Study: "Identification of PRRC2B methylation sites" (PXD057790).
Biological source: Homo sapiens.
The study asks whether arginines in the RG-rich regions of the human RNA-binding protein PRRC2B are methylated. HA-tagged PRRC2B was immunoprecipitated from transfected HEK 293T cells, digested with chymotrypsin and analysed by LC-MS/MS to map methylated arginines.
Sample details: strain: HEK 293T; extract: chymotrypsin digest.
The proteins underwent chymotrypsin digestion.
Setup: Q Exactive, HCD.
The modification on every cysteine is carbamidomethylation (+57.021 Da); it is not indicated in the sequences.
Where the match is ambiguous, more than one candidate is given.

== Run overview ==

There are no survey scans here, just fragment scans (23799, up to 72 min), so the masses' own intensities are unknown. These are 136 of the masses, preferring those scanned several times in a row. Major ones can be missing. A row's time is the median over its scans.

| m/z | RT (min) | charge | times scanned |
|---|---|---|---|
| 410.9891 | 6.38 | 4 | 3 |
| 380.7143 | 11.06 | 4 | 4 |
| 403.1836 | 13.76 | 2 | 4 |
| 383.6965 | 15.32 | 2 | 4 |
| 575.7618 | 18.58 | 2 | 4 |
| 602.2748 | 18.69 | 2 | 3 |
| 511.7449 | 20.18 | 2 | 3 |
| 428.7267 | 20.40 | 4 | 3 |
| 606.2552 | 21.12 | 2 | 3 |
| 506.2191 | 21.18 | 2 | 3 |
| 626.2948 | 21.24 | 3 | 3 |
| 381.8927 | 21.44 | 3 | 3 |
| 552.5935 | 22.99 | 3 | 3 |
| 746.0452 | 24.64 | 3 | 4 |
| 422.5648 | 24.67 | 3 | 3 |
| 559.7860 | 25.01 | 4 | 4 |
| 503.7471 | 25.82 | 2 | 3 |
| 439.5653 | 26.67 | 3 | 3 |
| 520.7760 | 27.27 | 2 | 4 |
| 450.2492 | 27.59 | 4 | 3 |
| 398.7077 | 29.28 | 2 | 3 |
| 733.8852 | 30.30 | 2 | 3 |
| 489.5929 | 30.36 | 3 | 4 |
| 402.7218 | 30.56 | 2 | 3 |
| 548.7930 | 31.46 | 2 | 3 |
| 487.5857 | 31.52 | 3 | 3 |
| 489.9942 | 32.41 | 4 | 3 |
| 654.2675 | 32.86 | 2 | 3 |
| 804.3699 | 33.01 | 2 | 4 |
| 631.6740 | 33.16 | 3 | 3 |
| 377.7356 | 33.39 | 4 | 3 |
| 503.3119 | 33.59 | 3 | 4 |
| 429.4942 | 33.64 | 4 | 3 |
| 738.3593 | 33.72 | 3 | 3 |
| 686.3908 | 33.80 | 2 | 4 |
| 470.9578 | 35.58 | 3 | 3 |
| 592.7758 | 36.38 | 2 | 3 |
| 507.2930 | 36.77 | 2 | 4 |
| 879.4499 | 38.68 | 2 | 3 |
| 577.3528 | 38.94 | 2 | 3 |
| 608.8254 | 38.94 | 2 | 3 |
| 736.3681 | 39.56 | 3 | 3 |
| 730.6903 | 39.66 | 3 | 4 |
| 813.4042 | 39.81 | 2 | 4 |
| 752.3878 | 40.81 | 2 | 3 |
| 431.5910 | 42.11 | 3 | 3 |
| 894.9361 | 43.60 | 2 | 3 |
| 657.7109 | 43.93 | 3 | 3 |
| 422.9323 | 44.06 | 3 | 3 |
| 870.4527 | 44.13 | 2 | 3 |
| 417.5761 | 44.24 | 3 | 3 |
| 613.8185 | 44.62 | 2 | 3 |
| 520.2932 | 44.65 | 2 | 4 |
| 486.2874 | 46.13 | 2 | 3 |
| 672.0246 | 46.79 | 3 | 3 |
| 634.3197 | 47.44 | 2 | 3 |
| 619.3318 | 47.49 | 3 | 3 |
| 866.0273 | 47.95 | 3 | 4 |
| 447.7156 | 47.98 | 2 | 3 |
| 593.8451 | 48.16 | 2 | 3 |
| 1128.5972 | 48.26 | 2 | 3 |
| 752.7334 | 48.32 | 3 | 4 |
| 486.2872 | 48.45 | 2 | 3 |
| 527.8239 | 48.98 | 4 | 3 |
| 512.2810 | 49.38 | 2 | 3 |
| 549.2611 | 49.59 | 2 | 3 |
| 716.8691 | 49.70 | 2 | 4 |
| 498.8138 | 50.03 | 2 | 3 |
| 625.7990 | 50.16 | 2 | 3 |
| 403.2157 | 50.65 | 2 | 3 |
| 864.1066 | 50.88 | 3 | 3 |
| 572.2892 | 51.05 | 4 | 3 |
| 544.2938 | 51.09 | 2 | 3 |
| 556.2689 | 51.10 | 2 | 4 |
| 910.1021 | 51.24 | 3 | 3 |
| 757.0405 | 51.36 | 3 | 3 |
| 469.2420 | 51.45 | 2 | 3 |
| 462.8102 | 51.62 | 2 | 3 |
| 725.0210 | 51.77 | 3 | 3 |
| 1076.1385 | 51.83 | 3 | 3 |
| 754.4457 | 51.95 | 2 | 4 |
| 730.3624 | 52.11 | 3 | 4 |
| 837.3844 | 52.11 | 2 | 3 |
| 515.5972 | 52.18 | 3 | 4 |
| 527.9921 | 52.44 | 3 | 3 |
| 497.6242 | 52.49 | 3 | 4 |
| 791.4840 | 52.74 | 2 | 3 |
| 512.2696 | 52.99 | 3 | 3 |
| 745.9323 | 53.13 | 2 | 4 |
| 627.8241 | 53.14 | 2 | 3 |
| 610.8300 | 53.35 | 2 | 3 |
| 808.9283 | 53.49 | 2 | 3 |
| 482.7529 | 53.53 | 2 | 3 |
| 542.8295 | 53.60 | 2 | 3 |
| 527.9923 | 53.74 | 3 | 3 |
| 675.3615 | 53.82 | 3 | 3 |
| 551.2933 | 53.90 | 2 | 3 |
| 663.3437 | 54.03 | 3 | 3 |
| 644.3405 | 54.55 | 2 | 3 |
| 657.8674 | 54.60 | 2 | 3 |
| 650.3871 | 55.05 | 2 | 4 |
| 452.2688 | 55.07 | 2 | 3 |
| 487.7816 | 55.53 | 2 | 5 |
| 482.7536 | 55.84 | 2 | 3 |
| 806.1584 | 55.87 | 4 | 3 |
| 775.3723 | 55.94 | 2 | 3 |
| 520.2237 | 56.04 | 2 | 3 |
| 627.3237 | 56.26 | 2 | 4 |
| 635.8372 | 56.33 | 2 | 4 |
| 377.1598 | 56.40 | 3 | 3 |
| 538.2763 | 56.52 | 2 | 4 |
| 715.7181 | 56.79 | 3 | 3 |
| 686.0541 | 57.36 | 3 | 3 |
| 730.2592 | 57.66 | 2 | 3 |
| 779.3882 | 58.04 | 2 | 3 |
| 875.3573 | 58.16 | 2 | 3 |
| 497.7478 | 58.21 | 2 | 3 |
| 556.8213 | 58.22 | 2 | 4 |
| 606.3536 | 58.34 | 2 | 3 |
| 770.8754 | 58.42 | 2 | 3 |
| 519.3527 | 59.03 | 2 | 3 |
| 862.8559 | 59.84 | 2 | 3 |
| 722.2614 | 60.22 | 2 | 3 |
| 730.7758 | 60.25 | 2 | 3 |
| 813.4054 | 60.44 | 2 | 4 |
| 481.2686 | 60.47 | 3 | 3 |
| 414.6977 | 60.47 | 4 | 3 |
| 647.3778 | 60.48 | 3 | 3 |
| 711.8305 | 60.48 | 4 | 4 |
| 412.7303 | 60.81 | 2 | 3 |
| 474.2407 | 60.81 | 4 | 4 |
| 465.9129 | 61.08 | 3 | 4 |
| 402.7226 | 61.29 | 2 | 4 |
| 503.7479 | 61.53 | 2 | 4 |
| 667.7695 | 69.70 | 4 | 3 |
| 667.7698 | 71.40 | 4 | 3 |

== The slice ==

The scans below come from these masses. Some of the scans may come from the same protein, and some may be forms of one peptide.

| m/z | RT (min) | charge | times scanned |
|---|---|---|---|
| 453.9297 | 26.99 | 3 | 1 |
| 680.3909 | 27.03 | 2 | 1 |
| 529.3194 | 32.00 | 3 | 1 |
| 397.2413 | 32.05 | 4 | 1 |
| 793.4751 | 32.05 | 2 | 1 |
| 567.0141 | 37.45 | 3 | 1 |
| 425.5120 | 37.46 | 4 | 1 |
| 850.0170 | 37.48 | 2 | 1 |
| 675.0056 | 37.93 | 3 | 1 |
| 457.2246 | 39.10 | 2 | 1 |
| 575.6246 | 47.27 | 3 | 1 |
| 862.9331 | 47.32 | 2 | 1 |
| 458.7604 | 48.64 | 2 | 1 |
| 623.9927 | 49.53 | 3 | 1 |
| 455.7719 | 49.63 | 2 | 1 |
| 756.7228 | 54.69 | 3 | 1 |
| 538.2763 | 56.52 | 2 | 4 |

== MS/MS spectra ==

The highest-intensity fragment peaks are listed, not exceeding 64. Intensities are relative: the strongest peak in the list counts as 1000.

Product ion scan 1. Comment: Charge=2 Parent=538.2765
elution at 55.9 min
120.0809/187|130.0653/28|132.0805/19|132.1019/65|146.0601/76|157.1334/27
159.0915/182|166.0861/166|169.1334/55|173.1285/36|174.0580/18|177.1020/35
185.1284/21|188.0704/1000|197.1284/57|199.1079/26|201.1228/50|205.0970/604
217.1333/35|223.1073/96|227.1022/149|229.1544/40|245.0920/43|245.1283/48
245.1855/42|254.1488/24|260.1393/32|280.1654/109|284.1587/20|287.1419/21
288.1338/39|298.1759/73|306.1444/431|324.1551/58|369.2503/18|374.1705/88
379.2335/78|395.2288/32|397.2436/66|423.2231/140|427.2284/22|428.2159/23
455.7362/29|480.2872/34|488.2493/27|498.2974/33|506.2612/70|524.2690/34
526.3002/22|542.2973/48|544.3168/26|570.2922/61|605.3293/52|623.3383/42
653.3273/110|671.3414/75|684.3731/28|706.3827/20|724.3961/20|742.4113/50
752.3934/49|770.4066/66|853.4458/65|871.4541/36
First choice: FPEPVTVTW
Certainty: 99%
Fragment matches: immonium F 120.08, immonium W 159.09, internal-PV-CO 169.13, internal-VT-CO 173.13, internal-PV 197.13, internal-PE-CO 199.11, internal-VT 201.12, y1 205.10, a2 217.13, internal-PE 227.10, b2 245.13, internal-PVT-H2O 280.17, y2-H2O 288.13, internal-PVT 298.18, y2 306.14, internal-PEP 324.16, b3 374.17, internal-PVTV 397.24, internal-PEPV 423.22, y4-H2O 488.25, y4 506.26, internal-PEPVT 524.27, a5 542.30, b5 570.29, y5 605.33, internal-PEPVTV 623.34, b6-H2O 653.33, b6 671.34, y6-H2O 684.37, a7 742.41, b7-H2O 752.39, b7 770.41, b8-H2O 853.45, b8 871.45

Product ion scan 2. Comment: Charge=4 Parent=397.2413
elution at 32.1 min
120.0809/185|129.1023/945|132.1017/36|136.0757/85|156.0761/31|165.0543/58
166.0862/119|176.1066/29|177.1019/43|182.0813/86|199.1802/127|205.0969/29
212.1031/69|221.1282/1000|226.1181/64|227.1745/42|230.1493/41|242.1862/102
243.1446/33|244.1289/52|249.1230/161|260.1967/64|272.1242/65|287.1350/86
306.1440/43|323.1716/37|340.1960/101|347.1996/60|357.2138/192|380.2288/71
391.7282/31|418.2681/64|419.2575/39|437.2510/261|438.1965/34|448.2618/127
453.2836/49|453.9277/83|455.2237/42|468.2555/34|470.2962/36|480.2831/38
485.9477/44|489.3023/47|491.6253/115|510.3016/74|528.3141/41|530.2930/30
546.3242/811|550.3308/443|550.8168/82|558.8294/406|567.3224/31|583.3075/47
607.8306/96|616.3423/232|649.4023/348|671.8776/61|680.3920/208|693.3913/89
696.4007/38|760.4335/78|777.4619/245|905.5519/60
First choice: ILKDPNKQVIRVY
Certainty: 99%
From: Eukaryotic translation initiation factor 3 subunit D (EIF3D, O15371)
Fragment matches: immonium Y 136.08, y1 182.08, a2 199.18, b2 227.17, internal-PNK 340.20, internal-LKD 357.21, y3 437.25, y7++ 453.28, y11+++ 453.93, internal-KDPN 455.22, internal-PNKQ 468.26, b4 470.30, y12+++ 491.63, y8++ 510.30, y4 550.33, y9++ 558.83, internal-PNKQV 567.32, y10-NH3++ 607.83, y10++ 616.34, y5 649.40, y11-NH3++ 671.88, y11++ 680.39, y6-NH3 760.43, y6 777.46, y7 905.55

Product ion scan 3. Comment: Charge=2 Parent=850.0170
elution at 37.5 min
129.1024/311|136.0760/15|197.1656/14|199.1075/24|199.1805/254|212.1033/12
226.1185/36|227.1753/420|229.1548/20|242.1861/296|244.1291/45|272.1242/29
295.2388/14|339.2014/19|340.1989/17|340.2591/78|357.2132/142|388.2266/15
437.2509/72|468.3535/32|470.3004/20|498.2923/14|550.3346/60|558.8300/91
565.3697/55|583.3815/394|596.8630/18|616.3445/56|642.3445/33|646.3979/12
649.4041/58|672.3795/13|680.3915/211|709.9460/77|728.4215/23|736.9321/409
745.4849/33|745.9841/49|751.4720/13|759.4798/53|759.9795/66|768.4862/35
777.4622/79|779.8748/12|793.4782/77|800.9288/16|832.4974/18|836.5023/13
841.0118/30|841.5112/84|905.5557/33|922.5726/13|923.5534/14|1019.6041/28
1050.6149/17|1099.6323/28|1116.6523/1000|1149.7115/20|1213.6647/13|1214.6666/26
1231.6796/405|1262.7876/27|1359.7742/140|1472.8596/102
Relative to scan 2, the neutral mass is about 113.08 Da heavier. Recurring here: scan 2's y3, y4, y5, y6, y7, y9++, y10++ and y11++. Moved by the same mass: scan 2's b4 to 583.38 (b5 here).
First choice: LILKDPNKQVIRVY
Certainty: 99%
From: Eukaryotic translation initiation factor 3 subunit D (EIF3D, O15371)
Fragment matches: immonium Y 136.08, a2 199.18, internal-PN 212.10, b2 227.18, internal-LK 242.19, internal-KD 244.13, internal-PNK 340.20, b3 340.26, internal-LKD 357.21, y3 437.25, b4 468.35, internal-ILKD 470.30, y4 550.33, y9++ 558.83, b5-H2O 565.37, b5 583.38, y10++ 616.34, y5 649.40, y11++ 680.39, b12++ 709.95, y12-NH3++ 728.42, y12++ 736.93, b13++ 759.48, b13++ M+1 759.98, y6 777.46, y13++ 793.48, parent-H2O++ 841.01, parent-NH3++ 841.51, y7 905.56, b8 922.57, y8 1019.60, y9-NH3 1099.63, y9 1116.65, y10-H2O 1213.66, y10 1231.68, b11 1262.79, y11 1359.77, y12 1472.86

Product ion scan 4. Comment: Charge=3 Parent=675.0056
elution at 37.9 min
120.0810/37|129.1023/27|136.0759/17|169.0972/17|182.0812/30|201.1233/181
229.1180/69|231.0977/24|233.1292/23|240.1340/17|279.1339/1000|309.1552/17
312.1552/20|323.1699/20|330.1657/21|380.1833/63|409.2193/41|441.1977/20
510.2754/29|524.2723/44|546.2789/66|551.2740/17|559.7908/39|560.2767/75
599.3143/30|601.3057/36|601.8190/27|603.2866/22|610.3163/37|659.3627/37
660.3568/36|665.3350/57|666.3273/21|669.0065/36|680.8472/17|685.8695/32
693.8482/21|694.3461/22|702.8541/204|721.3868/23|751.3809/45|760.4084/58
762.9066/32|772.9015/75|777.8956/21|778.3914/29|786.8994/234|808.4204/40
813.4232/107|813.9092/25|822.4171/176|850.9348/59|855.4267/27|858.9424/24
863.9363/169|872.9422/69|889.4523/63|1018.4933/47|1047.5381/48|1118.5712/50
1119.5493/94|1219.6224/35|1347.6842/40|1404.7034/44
First choice: SDFPRPLPHATQGPAATPY
Certainty: 99%
From: Large ribosomal subunit protein uL4m (MRPL4, Q9BYD3)
Fragment matches: immonium F 120.08, immonium Y 136.08, internal-PA 169.10, y1 182.08, internal-PAA 240.13, y2 279.13, y3 380.18, b9++ 524.27, b10-NH3++ 551.27, b10++ 559.79, b5 603.29, b11++ 610.32, b12-H2O++ 665.34, parent-H2O+++ 669.01, b13-H2O++ 693.85, b13-NH3++ 694.35, b13++ 702.85, b14++ 751.38, b15-H2O++ 777.90, b15-NH3++ 778.39, b15++ 786.90, b7 813.42, b16-NH3++ 813.91, b16++ 822.42, b17-H2O++ 863.94, b17++ 872.94, b9 1047.54, b10 1118.57, b11 1219.62, b12 1347.68, b13 1404.70

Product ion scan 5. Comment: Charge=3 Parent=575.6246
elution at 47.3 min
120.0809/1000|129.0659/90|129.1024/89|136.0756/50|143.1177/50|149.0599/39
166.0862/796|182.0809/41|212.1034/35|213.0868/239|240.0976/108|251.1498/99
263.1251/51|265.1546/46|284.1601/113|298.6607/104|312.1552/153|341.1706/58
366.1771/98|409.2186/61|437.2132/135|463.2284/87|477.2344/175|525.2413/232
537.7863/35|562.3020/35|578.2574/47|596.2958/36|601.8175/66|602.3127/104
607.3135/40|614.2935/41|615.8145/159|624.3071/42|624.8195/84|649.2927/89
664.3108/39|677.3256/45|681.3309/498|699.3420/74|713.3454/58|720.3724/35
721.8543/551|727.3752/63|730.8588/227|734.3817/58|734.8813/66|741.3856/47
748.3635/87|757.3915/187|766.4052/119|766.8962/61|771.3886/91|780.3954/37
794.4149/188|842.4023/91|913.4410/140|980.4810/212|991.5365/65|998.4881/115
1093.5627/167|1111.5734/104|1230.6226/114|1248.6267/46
First choice: EQERVGLADLHPDVF
Certainty: 99%
From: Large ribosomal subunit protein uL4m (MRPL4, Q9BYD3)
Fragment matches: immonium F 120.08, y1 166.09, internal-PD 213.09, b2-H2O 240.10, internal-LH 251.15, b4-H2O++ 263.13, y2 265.15, internal-PDV 312.16, b6-H2O++ 341.17, internal-DLH 366.18, internal-ADLH 437.21, internal-DLHP 463.23, y4 477.23, b4-H2O 525.24, y5 614.29, b11-H2O++ 615.81, b5-H2O 624.31, b11++ 624.82, b6-H2O 681.33, b6 699.34, b13-H2O++ 721.85, y6 727.38, b13++ 730.86, y13++ 734.38, y13++ M+1 734.88, b14-H2O++ 771.39, b14++ 780.40, b7-H2O 794.41, y7 842.40, y8 913.44, b9-H2O 980.48, b9 998.49, b10-H2O 1093.56, b10 1111.57, b11-H2O 1230.62, b11 1248.63

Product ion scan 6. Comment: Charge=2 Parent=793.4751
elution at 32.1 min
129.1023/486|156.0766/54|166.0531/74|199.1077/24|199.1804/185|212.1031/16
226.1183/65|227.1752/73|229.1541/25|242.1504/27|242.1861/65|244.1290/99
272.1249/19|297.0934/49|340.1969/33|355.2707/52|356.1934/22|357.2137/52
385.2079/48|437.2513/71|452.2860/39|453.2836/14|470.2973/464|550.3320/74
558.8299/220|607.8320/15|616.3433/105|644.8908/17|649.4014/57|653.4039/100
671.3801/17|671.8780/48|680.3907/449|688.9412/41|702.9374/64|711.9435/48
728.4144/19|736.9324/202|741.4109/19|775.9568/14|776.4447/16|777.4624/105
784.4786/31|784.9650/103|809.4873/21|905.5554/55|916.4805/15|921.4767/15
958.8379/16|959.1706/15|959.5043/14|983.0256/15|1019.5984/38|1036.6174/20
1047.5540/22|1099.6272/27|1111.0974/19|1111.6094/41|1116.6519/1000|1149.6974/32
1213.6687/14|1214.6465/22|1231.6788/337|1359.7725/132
Same neutral mass as scan 2, at another charge and at about the same time. Shared peaks include scan 2's y4, y5, y6, y7, y7++, y9++, y10++ and y11++.
First choice: ILKDPNKQVIRVY
Certainty: 99%
From: Eukaryotic translation initiation factor 3 subunit D (EIF3D, O15371)
Fragment matches: a2 199.18, internal-PN 212.10, b2 227.18, internal-LK 242.19, internal-KD 244.13, internal-PNK 340.20, b3 355.27, internal-LKD 357.21, y3 437.25, b4-H2O 452.29, y7++ 453.28, b4 470.30, y4 550.33, y9++ 558.83, y10-NH3++ 607.83, y10++ 616.34, b11-NH3++ 644.89, y5 649.40, b11++ 653.40, y11-H2O++ 671.38, y11-NH3++ 671.88, y11++ 680.39, b12++ 702.94, y12-NH3++ 728.41, y12++ 736.93, y6 777.46, parent-NH3++ 784.97, b7 809.49, y7 905.56, y8 1019.60, b9 1036.62, y9-NH3 1099.63, y9 1116.65, b10 1149.70, y10-H2O 1213.67, y10-NH3 1214.65, y10 1231.68, y11 1359.77

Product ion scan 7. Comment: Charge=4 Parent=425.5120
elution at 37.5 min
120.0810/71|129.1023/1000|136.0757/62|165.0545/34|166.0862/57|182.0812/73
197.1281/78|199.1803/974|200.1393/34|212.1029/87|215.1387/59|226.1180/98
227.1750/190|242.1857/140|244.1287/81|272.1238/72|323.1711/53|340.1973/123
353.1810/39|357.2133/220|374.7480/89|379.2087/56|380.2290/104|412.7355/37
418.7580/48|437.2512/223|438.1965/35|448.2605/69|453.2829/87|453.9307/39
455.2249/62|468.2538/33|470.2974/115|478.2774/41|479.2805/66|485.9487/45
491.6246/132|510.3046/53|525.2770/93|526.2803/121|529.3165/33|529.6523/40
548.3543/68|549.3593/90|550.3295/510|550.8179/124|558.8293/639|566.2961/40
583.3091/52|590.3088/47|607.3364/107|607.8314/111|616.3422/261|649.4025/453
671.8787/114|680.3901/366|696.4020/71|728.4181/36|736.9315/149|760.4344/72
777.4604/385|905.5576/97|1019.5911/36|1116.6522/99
Same neutral mass as scan 3, at another charge and at about the same time. The peaks in common include that scan's y6, y7, y8, y9, y9++, y10++, y11++ and y12++.
First choice: LILKDPNKQVIRVY
Certainty: 99%
From: Eukaryotic translation initiation factor 3 subunit D (EIF3D, O15371)
Fragment matches: immonium Y 136.08, y1 182.08, a2 199.18, internal-PN 212.10, b2 227.18, internal-LK 242.19, internal-KD 244.13, internal-PNK 340.20, internal-LKD 357.21, y3 437.25, y7++ 453.28, y11+++ 453.93, internal-KDPN 455.22, internal-PNKQ 468.25, internal-ILKD 470.30, y12+++ 491.62, y8++ 510.30, y13+++ 529.32, y13+++ M+1 529.65, y4 550.33, y9++ 558.83, y10-H2O++ 607.34, y10-NH3++ 607.83, y10++ 616.34, y5 649.40, y11-NH3++ 671.88, y11++ 680.39, y12-NH3++ 728.42, y12++ 736.93, y6-NH3 760.43, y6 777.46, y7 905.56, y8 1019.59, y9 1116.65

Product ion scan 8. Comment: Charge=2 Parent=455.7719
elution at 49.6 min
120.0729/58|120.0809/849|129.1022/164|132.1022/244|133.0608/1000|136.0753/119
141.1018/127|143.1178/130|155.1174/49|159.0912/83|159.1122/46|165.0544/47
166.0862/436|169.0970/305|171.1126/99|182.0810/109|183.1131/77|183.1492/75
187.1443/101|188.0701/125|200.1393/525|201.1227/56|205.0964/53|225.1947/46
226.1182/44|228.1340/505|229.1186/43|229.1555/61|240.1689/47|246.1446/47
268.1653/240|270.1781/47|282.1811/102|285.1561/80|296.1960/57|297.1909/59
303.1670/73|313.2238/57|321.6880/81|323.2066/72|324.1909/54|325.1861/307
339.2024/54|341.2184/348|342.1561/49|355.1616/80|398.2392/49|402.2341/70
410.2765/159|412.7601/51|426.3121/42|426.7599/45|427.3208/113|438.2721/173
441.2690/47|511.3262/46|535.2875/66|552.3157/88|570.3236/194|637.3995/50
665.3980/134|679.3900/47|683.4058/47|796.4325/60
First choice: NLIPAVGLN
Certainty: 55%
Other candidates: QVLPNLNL (prob. 45%)
Different peptides fit this precursor.
From: Large ribosomal subunit protein uL4m (MRPL4, Q9BYD3), if the peptide is right
Fragment matches, assuming the first: y1 133.06, a2 200.14, b2 228.13, y2-NH3 229.12, y2 246.14, internal-PAV 268.17, internal-IPA 282.18, y3-H2O 285.16, y3 303.17, a3 313.22, b3-H2O 323.21, b3-NH3 324.19, internal-PAVG 325.19, b3 341.22, y4 402.23, a4 410.28, b4 438.27, y6 570.32, a7 637.40, b7 665.40, y7 683.41

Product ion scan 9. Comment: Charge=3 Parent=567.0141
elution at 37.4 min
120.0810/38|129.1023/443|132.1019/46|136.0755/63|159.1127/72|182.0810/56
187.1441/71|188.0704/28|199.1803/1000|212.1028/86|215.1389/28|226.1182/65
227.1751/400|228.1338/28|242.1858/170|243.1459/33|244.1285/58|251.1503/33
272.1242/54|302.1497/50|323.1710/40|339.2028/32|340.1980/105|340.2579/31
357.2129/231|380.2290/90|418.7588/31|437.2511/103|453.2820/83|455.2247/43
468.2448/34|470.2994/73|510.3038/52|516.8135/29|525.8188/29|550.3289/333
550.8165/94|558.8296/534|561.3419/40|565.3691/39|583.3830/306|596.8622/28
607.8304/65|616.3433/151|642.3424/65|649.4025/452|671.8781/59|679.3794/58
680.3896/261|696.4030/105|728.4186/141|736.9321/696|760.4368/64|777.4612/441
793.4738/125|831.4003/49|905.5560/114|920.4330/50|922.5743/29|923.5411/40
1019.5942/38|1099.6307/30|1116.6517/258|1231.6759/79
The same neutral mass as scan 3, at another charge and at about the same time. Recurring here: scan 3's y8, y9, y9++, y10, y10++, y11++, y12++ and y13++.
First choice: LILKDPNKQVIRVY
Certainty: 99%
From: Eukaryotic translation initiation factor 3 subunit D (EIF3D, O15371)
Fragment matches: immonium Y 136.08, y1 182.08, a2 199.18, internal-PN 212.10, b2 227.18, internal-QV 228.13, internal-LK 242.19, internal-NK 243.15, internal-KD 244.13, internal-PNK 340.20, b3 340.26, internal-LKD 357.21, y3 437.25, y7++ 453.28, internal-KDPN 455.22, internal-ILKD 470.30, y8++ 510.30, b9-H2O++ 516.81, b9++ 525.82, y4 550.33, y9++ 558.83, parent-NH3+++ 561.34, b5-H2O 565.37, b5 583.38, y10-NH3++ 607.83, y10++ 616.34, y5 649.40, y11-NH3++ 671.88, y11++ 680.39, y12-NH3++ 728.42, y12++ 736.93, y6-NH3 760.44, y6 777.46, y13++ 793.47, y7 905.56, b8 922.57, y8 1019.59, y9-NH3 1099.63, y9 1116.65, y10 1231.68

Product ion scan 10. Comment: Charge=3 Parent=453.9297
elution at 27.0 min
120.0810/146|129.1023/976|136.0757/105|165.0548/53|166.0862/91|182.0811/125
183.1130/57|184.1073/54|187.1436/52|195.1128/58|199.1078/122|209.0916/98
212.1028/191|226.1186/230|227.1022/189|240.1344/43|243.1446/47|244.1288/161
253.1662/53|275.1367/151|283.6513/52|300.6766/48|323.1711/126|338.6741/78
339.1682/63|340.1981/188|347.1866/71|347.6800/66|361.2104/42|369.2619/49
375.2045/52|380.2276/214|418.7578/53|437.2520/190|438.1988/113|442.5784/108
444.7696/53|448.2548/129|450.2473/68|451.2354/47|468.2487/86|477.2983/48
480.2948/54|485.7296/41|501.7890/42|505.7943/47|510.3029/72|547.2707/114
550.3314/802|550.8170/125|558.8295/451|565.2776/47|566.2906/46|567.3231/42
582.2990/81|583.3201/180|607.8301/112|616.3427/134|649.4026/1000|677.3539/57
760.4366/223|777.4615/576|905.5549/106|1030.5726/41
Against scan 6, the neutral mass is about 226.17 Da lighter. Recurring here: scan 6's y3, y4, y5, y6, y7, y9++ and y10++. Moved by the same mass: that scan's b4 to 244.13 (b2 here), b7 to 583.32 (b5 here).
First choice: KDPNKQVIRVY
Certainty: 99%
From: Eukaryotic translation initiation factor 3 subunit D (EIF3D, O15371)
Fragment matches: immonium Y 136.08, y1 182.08, internal-PN-CO 184.11, internal-PN 212.10, b2-H2O 226.12, b2-NH3 227.10, internal-NK 243.14, b2 244.13, b5-NH3++ 283.65, b3-H2O 323.17, internal-PNK 340.20, b6-H2O++ 347.19, b6-NH3++ 347.68, internal-VIR 369.26, y3 437.25, b4-NH3 438.20, y7-NH3++ 444.77, parent-NH3+++ 448.25, y8-NH3++ 501.79, y8++ 510.30, y4 550.33, y9++ 558.83, b5-NH3 566.29, internal-PNKQV 567.32, b5 583.32, y10-NH3++ 607.83, y10++ 616.34, y5 649.40, y6-NH3 760.44, y6 777.46, y7 905.55

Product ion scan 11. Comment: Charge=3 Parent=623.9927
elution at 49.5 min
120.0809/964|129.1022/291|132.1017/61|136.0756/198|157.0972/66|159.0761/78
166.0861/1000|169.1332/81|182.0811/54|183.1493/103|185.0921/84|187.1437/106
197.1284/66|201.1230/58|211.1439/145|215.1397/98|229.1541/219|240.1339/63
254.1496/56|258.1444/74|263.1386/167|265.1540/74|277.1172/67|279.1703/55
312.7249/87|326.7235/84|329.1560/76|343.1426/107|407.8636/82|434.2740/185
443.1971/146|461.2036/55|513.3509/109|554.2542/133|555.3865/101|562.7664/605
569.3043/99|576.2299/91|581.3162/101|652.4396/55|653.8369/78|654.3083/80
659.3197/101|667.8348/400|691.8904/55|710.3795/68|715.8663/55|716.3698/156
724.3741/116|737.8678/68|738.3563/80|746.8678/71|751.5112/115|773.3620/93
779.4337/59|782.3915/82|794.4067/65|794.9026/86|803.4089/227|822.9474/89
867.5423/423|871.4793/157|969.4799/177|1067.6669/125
First choice: RGDNPNKPMNPLITGVF
Certainty: 99%
From: Tricarboxylate transport protein, mitochondrial (SLC25A1, P53007)
Fragment matches: immonium F 120.08, internal-GV-CO 129.10, internal-GV 157.10, internal-TG 159.08, y1 166.09, internal-PL-CO 183.15, internal-IT-CO 187.14, internal-IT-H2O 197.13, internal-PL 211.14, internal-IT 215.14, internal-TGV-H2O 240.13, internal-TGV 258.14, y2 265.15, b3 329.16, internal-PMN 343.14, b4 443.20, b10-NH3++ 554.25, b10++ 562.77, b12-NH3++ 659.32, b12++ 667.83, b13-NH3++ 715.87, b13++ 724.37, b7 782.39, b15-H2O++ 794.41, b15-NH3++ 794.90, b15++ 803.41

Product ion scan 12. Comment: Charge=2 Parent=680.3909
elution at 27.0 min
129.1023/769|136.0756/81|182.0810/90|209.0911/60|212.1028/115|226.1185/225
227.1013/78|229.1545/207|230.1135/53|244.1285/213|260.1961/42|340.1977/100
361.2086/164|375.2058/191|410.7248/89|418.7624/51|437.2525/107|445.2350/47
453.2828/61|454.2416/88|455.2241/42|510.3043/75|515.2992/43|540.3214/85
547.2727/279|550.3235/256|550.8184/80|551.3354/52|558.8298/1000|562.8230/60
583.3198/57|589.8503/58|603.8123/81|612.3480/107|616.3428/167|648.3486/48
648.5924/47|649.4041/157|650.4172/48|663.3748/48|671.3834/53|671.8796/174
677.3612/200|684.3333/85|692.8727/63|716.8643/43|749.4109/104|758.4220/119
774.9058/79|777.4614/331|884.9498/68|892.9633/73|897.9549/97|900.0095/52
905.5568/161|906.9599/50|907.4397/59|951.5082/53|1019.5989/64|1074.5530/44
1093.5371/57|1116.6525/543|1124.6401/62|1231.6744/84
The same neutral mass as scan 10, at another charge and at about the same time. The peaks in common include scan 10's y1, y3, y5, y6, y7, y8++, y9++ and y10++.
First choice: KDPNKQVIRVY
Certainty: 99%
From: Eukaryotic translation initiation factor 3 subunit D (EIF3D, O15371)
Fragment matches: immonium Y 136.08, y1 182.08, internal-PN 212.10, b2-H2O 226.12, b2-NH3 227.10, b2 244.13, internal-PNK 340.20, y3 437.25, y7++ 453.28, b4 455.22, y8++ 510.30, b9++ 540.32, y9++ 558.83, b5 583.32, b10++ 589.85, y10++ 616.34, y5 649.40, parent-H2O++ 671.38, parent-NH3++ 671.88, y6 777.46, y7 905.56, y8 1019.60, y9 1116.65, y10 1231.67

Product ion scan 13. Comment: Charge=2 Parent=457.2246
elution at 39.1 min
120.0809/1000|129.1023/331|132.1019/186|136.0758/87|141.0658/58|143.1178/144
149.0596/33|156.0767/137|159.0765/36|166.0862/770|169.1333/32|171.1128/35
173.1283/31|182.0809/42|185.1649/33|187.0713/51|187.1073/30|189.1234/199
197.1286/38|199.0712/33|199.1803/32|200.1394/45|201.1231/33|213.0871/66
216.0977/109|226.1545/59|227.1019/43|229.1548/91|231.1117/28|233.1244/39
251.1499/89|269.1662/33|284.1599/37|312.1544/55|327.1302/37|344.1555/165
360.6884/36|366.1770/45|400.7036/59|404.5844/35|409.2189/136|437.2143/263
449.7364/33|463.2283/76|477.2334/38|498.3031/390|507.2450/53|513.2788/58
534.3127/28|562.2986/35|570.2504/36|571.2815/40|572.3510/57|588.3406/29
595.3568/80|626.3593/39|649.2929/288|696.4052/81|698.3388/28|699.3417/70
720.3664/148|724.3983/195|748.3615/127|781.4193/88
Relative to scan 5, this peptide measures about 811.42 Da lighter. The peaks in common include scan 5's y1 and y4. Moved by the same mass: scan 5's b9 to 187.07 (b2 here), b11 to 437.21 (b4 here).
First choice: ADLHPDVF
Certainty: 55%
From: Large ribosomal subunit protein uL4m (MRPL4, Q9BYD3), if the peptide is right
Fragment matches: immonium F 120.08, a2 159.08, y1 166.09, b2 187.07, internal-PDV 312.15, internal-DLH 366.18, a4 409.22, b4 437.21, internal-DLHP 463.23, y4 477.23, b6 649.29, a7 720.37, b7 748.36

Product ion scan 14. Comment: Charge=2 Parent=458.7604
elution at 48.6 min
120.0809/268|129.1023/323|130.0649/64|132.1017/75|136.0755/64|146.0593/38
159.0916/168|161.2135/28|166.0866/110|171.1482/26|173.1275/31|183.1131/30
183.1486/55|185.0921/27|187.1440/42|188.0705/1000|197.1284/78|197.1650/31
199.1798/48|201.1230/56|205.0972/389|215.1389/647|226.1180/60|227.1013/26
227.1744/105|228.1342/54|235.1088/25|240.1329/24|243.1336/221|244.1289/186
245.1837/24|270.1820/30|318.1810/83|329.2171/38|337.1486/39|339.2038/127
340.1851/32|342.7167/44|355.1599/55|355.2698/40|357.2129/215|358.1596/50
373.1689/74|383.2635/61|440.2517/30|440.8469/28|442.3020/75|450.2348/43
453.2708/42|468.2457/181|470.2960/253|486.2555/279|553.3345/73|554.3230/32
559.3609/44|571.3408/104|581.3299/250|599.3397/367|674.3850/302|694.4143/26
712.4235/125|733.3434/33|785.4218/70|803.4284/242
First choice: LEDKLLW
Certainty: 98%
From: Large ribosomal subunit protein uL4m (MRPL4, Q9BYD3)
Fragment matches: immonium W 159.09, internal-LL-CO 199.18, y1 205.10, a2 215.14, internal-LL 227.17, b2 243.13, internal-DK 244.13, y2 318.18, internal-EDK-H2O 355.16, internal-KLL 355.27, internal-DKL 357.21, b3 358.16, internal-EDK 373.17, b4-H2O 468.25, internal-DKLL 470.30, b4 486.26, y4 559.36, a5 571.34, b5-H2O 581.33, b5 599.34, y5 674.39, b6-H2O 694.41, b6 712.42, y6-H2O 785.42, y6 803.43

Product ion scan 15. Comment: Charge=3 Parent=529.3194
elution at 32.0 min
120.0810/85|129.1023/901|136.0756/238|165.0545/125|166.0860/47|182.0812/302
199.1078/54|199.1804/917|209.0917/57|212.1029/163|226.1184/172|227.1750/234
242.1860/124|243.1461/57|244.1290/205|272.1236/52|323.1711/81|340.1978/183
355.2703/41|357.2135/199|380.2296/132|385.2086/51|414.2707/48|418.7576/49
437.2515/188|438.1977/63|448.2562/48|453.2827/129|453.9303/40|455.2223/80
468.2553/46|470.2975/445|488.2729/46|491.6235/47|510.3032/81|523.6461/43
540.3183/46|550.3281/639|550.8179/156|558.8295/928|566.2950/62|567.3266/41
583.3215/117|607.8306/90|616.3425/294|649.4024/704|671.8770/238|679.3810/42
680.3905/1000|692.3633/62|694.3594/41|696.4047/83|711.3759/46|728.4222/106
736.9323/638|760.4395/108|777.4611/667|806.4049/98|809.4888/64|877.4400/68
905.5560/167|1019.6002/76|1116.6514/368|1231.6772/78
The same neutral mass as scan 2, in a different charge state and at about the same time. Shared peaks include scan 2's y7, y7++, y8++, y9++, y10++, y11++, y11+++ and y12+++.
First choice: ILKDPNKQVIRVY
Certainty: 99%
From: Eukaryotic translation initiation factor 3 subunit D (EIF3D, O15371)
Fragment matches: immonium Y 136.08, y1 182.08, a2 199.18, internal-PN 212.10, b2 227.18, internal-LK 242.19, internal-NK 243.15, internal-KD 244.13, internal-PNK 340.20, b3 355.27, internal-LKD 357.21, y3 437.25, y7++ 453.28, y11+++ 453.93, internal-KDPN 455.22, internal-PNKQ 468.26, b4 470.30, y12+++ 491.62, y8++ 510.30, parent-NH3+++ 523.65, y9++ 558.83, internal-PNKQV 567.33, y10-NH3++ 607.83, y10++ 616.34, y5 649.40, y11-NH3++ 671.88, y11++ 680.39, y12-NH3++ 728.42, y12++ 736.93, y6-NH3 760.44, y6 777.46, b7 809.49, y7 905.56, y8 1019.60, y9 1116.65, y10 1231.68

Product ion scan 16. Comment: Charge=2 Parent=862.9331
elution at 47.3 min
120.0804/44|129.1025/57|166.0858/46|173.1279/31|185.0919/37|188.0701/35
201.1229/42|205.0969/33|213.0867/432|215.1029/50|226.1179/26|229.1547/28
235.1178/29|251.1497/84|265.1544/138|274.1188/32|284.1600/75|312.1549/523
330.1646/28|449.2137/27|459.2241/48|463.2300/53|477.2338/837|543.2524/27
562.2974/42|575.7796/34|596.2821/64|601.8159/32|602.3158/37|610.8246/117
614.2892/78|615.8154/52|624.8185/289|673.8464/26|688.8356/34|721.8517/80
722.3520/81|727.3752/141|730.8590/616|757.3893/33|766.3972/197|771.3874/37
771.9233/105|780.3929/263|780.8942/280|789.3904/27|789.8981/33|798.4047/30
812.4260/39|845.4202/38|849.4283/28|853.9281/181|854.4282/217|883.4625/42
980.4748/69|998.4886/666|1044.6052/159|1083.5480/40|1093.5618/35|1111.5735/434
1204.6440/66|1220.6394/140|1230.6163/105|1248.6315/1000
The same neutral mass as scan 5, in a different charge state and at about the same time. Recurring here: scan 5's b11++, b13++, b14++, y1, y2, y4, y5 and y6.
First choice: EQERVGLADLHPDVF
Certainty: 99%
From: Large ribosomal subunit protein uL4m (MRPL4, Q9BYD3)
Fragment matches: immonium F 120.08, y1 166.09, internal-PD-CO 185.09, internal-PD 213.09, internal-DV 215.10, internal-HP 235.12, internal-LH 251.15, y2 265.15, internal-PDV 312.15, internal-HPDV 449.21, y4-H2O 459.22, internal-DLHP 463.23, y4 477.23, b4 543.25, y5-H2O 596.28, y5 614.29, b11-H2O++ 615.82, b11++ 624.82, b13-H2O++ 721.85, b13-NH3++ 722.35, y6 727.38, b13++ 730.86, b14-H2O++ 771.39, b14++ 780.39, b14++ M+1 780.89, y14-NH3++ 789.90, y14++ 798.40, b7 812.43, parent-H2O++ 853.93, parent-H2O++ M+1 854.43, b8 883.46, b9-H2O 980.47, b9 998.49, y10 1083.55, b10-H2O 1093.56, b10 1111.57, a11 1220.64, b11-H2O 1230.62, b11 1248.63

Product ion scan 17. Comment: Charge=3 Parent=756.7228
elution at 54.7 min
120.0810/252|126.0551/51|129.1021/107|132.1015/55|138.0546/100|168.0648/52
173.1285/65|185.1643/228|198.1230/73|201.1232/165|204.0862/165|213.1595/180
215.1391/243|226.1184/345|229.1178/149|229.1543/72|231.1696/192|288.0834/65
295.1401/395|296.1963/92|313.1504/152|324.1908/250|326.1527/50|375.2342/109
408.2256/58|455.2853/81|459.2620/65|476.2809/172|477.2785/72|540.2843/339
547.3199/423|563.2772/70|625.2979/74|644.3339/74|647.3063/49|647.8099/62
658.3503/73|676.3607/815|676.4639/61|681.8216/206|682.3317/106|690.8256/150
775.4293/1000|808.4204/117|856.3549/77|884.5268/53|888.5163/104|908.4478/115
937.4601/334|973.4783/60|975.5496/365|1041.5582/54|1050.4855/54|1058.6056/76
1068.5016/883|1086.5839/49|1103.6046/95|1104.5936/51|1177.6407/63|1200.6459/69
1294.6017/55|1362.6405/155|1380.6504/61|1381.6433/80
First choice: LVDLTHEEMPQSIVEATSRL
Certainty: 99%
From: Large ribosomal subunit protein uL4m (MRPL4, Q9BYD3)
Fragment matches: y1 132.10, internal-SI-CO 173.13, a2 185.16, internal-PQ-CO 198.12, internal-SI 201.12, b2 213.16, internal-LT 215.14, internal-PQ 226.12, internal-DL 229.12, internal-PQS-H2O 295.14, internal-PQS 313.15, y3 375.23, y4 476.28, y5 547.32, b11++ 647.31, b11++ M+1 647.81, y6-H2O 658.35, y6 676.36, b12-H2O++ 681.82, b12++ 690.83, y7 775.43, b7 808.42, y8 888.52, b8 937.46, y9 975.55, b9-H2O 1050.49, b9 1068.50, y10-NH3 1086.58, y10 1103.60, y11 1200.65, b12-H2O 1362.64, b12 1380.65, b12 M+1 1381.64

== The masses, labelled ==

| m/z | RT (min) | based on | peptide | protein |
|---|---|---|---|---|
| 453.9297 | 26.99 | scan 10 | KDPNKQVIRVY | EIF3D |
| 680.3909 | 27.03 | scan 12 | KDPNKQVIRVY | EIF3D |
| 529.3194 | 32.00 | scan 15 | ILKDPNKQVIRVY | EIF3D |
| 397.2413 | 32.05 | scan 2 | ILKDPNKQVIRVY | EIF3D |
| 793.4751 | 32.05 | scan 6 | ILKDPNKQVIRVY | EIF3D |
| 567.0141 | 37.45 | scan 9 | LILKDPNKQVIRVY | EIF3D |
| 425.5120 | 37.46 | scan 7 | LILKDPNKQVIRVY | EIF3D |
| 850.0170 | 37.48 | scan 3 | LILKDPNKQVIRVY | EIF3D |
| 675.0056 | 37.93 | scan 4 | SDFPRPLPHATQGPAATPY | MRPL4 |
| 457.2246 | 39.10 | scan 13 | ADLHPDVF (uncertain) | MRPL4, if the peptide is right |
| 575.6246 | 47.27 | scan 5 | EQERVGLADLHPDVF | MRPL4 |
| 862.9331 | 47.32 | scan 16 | EQERVGLADLHPDVF | MRPL4 |
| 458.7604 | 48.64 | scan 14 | LEDKLLW | MRPL4 |
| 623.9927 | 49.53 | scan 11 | RGDNPNKPMNPLITGVF | SLC25A1 |
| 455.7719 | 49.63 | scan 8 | NLIPAVGLN (uncertain) | MRPL4, if the peptide is right |
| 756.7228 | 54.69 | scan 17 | LVDLTHEEMPQSIVEATSRL | MRPL4 |
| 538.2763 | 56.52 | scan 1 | FPEPVTVTW | - |

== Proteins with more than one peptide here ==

- Scans 2, 3, 6, 7, 9, 10, 12 and 15: 3 peptides of Eukaryotic translation initiation factor 3 subunit D (EIF3D, O15371). These scans cover residues 507-520 of its 548 residues.
- Scans 4, 5, 14, 16 and 17: 4 peptides of Large ribosomal subunit protein uL4m (MRPL4, Q9BYD3). These scans cover residues 73-87, 218-237, 269-275 and 291-309 of its 311 residues. Scans 8 and 13 may belong here too.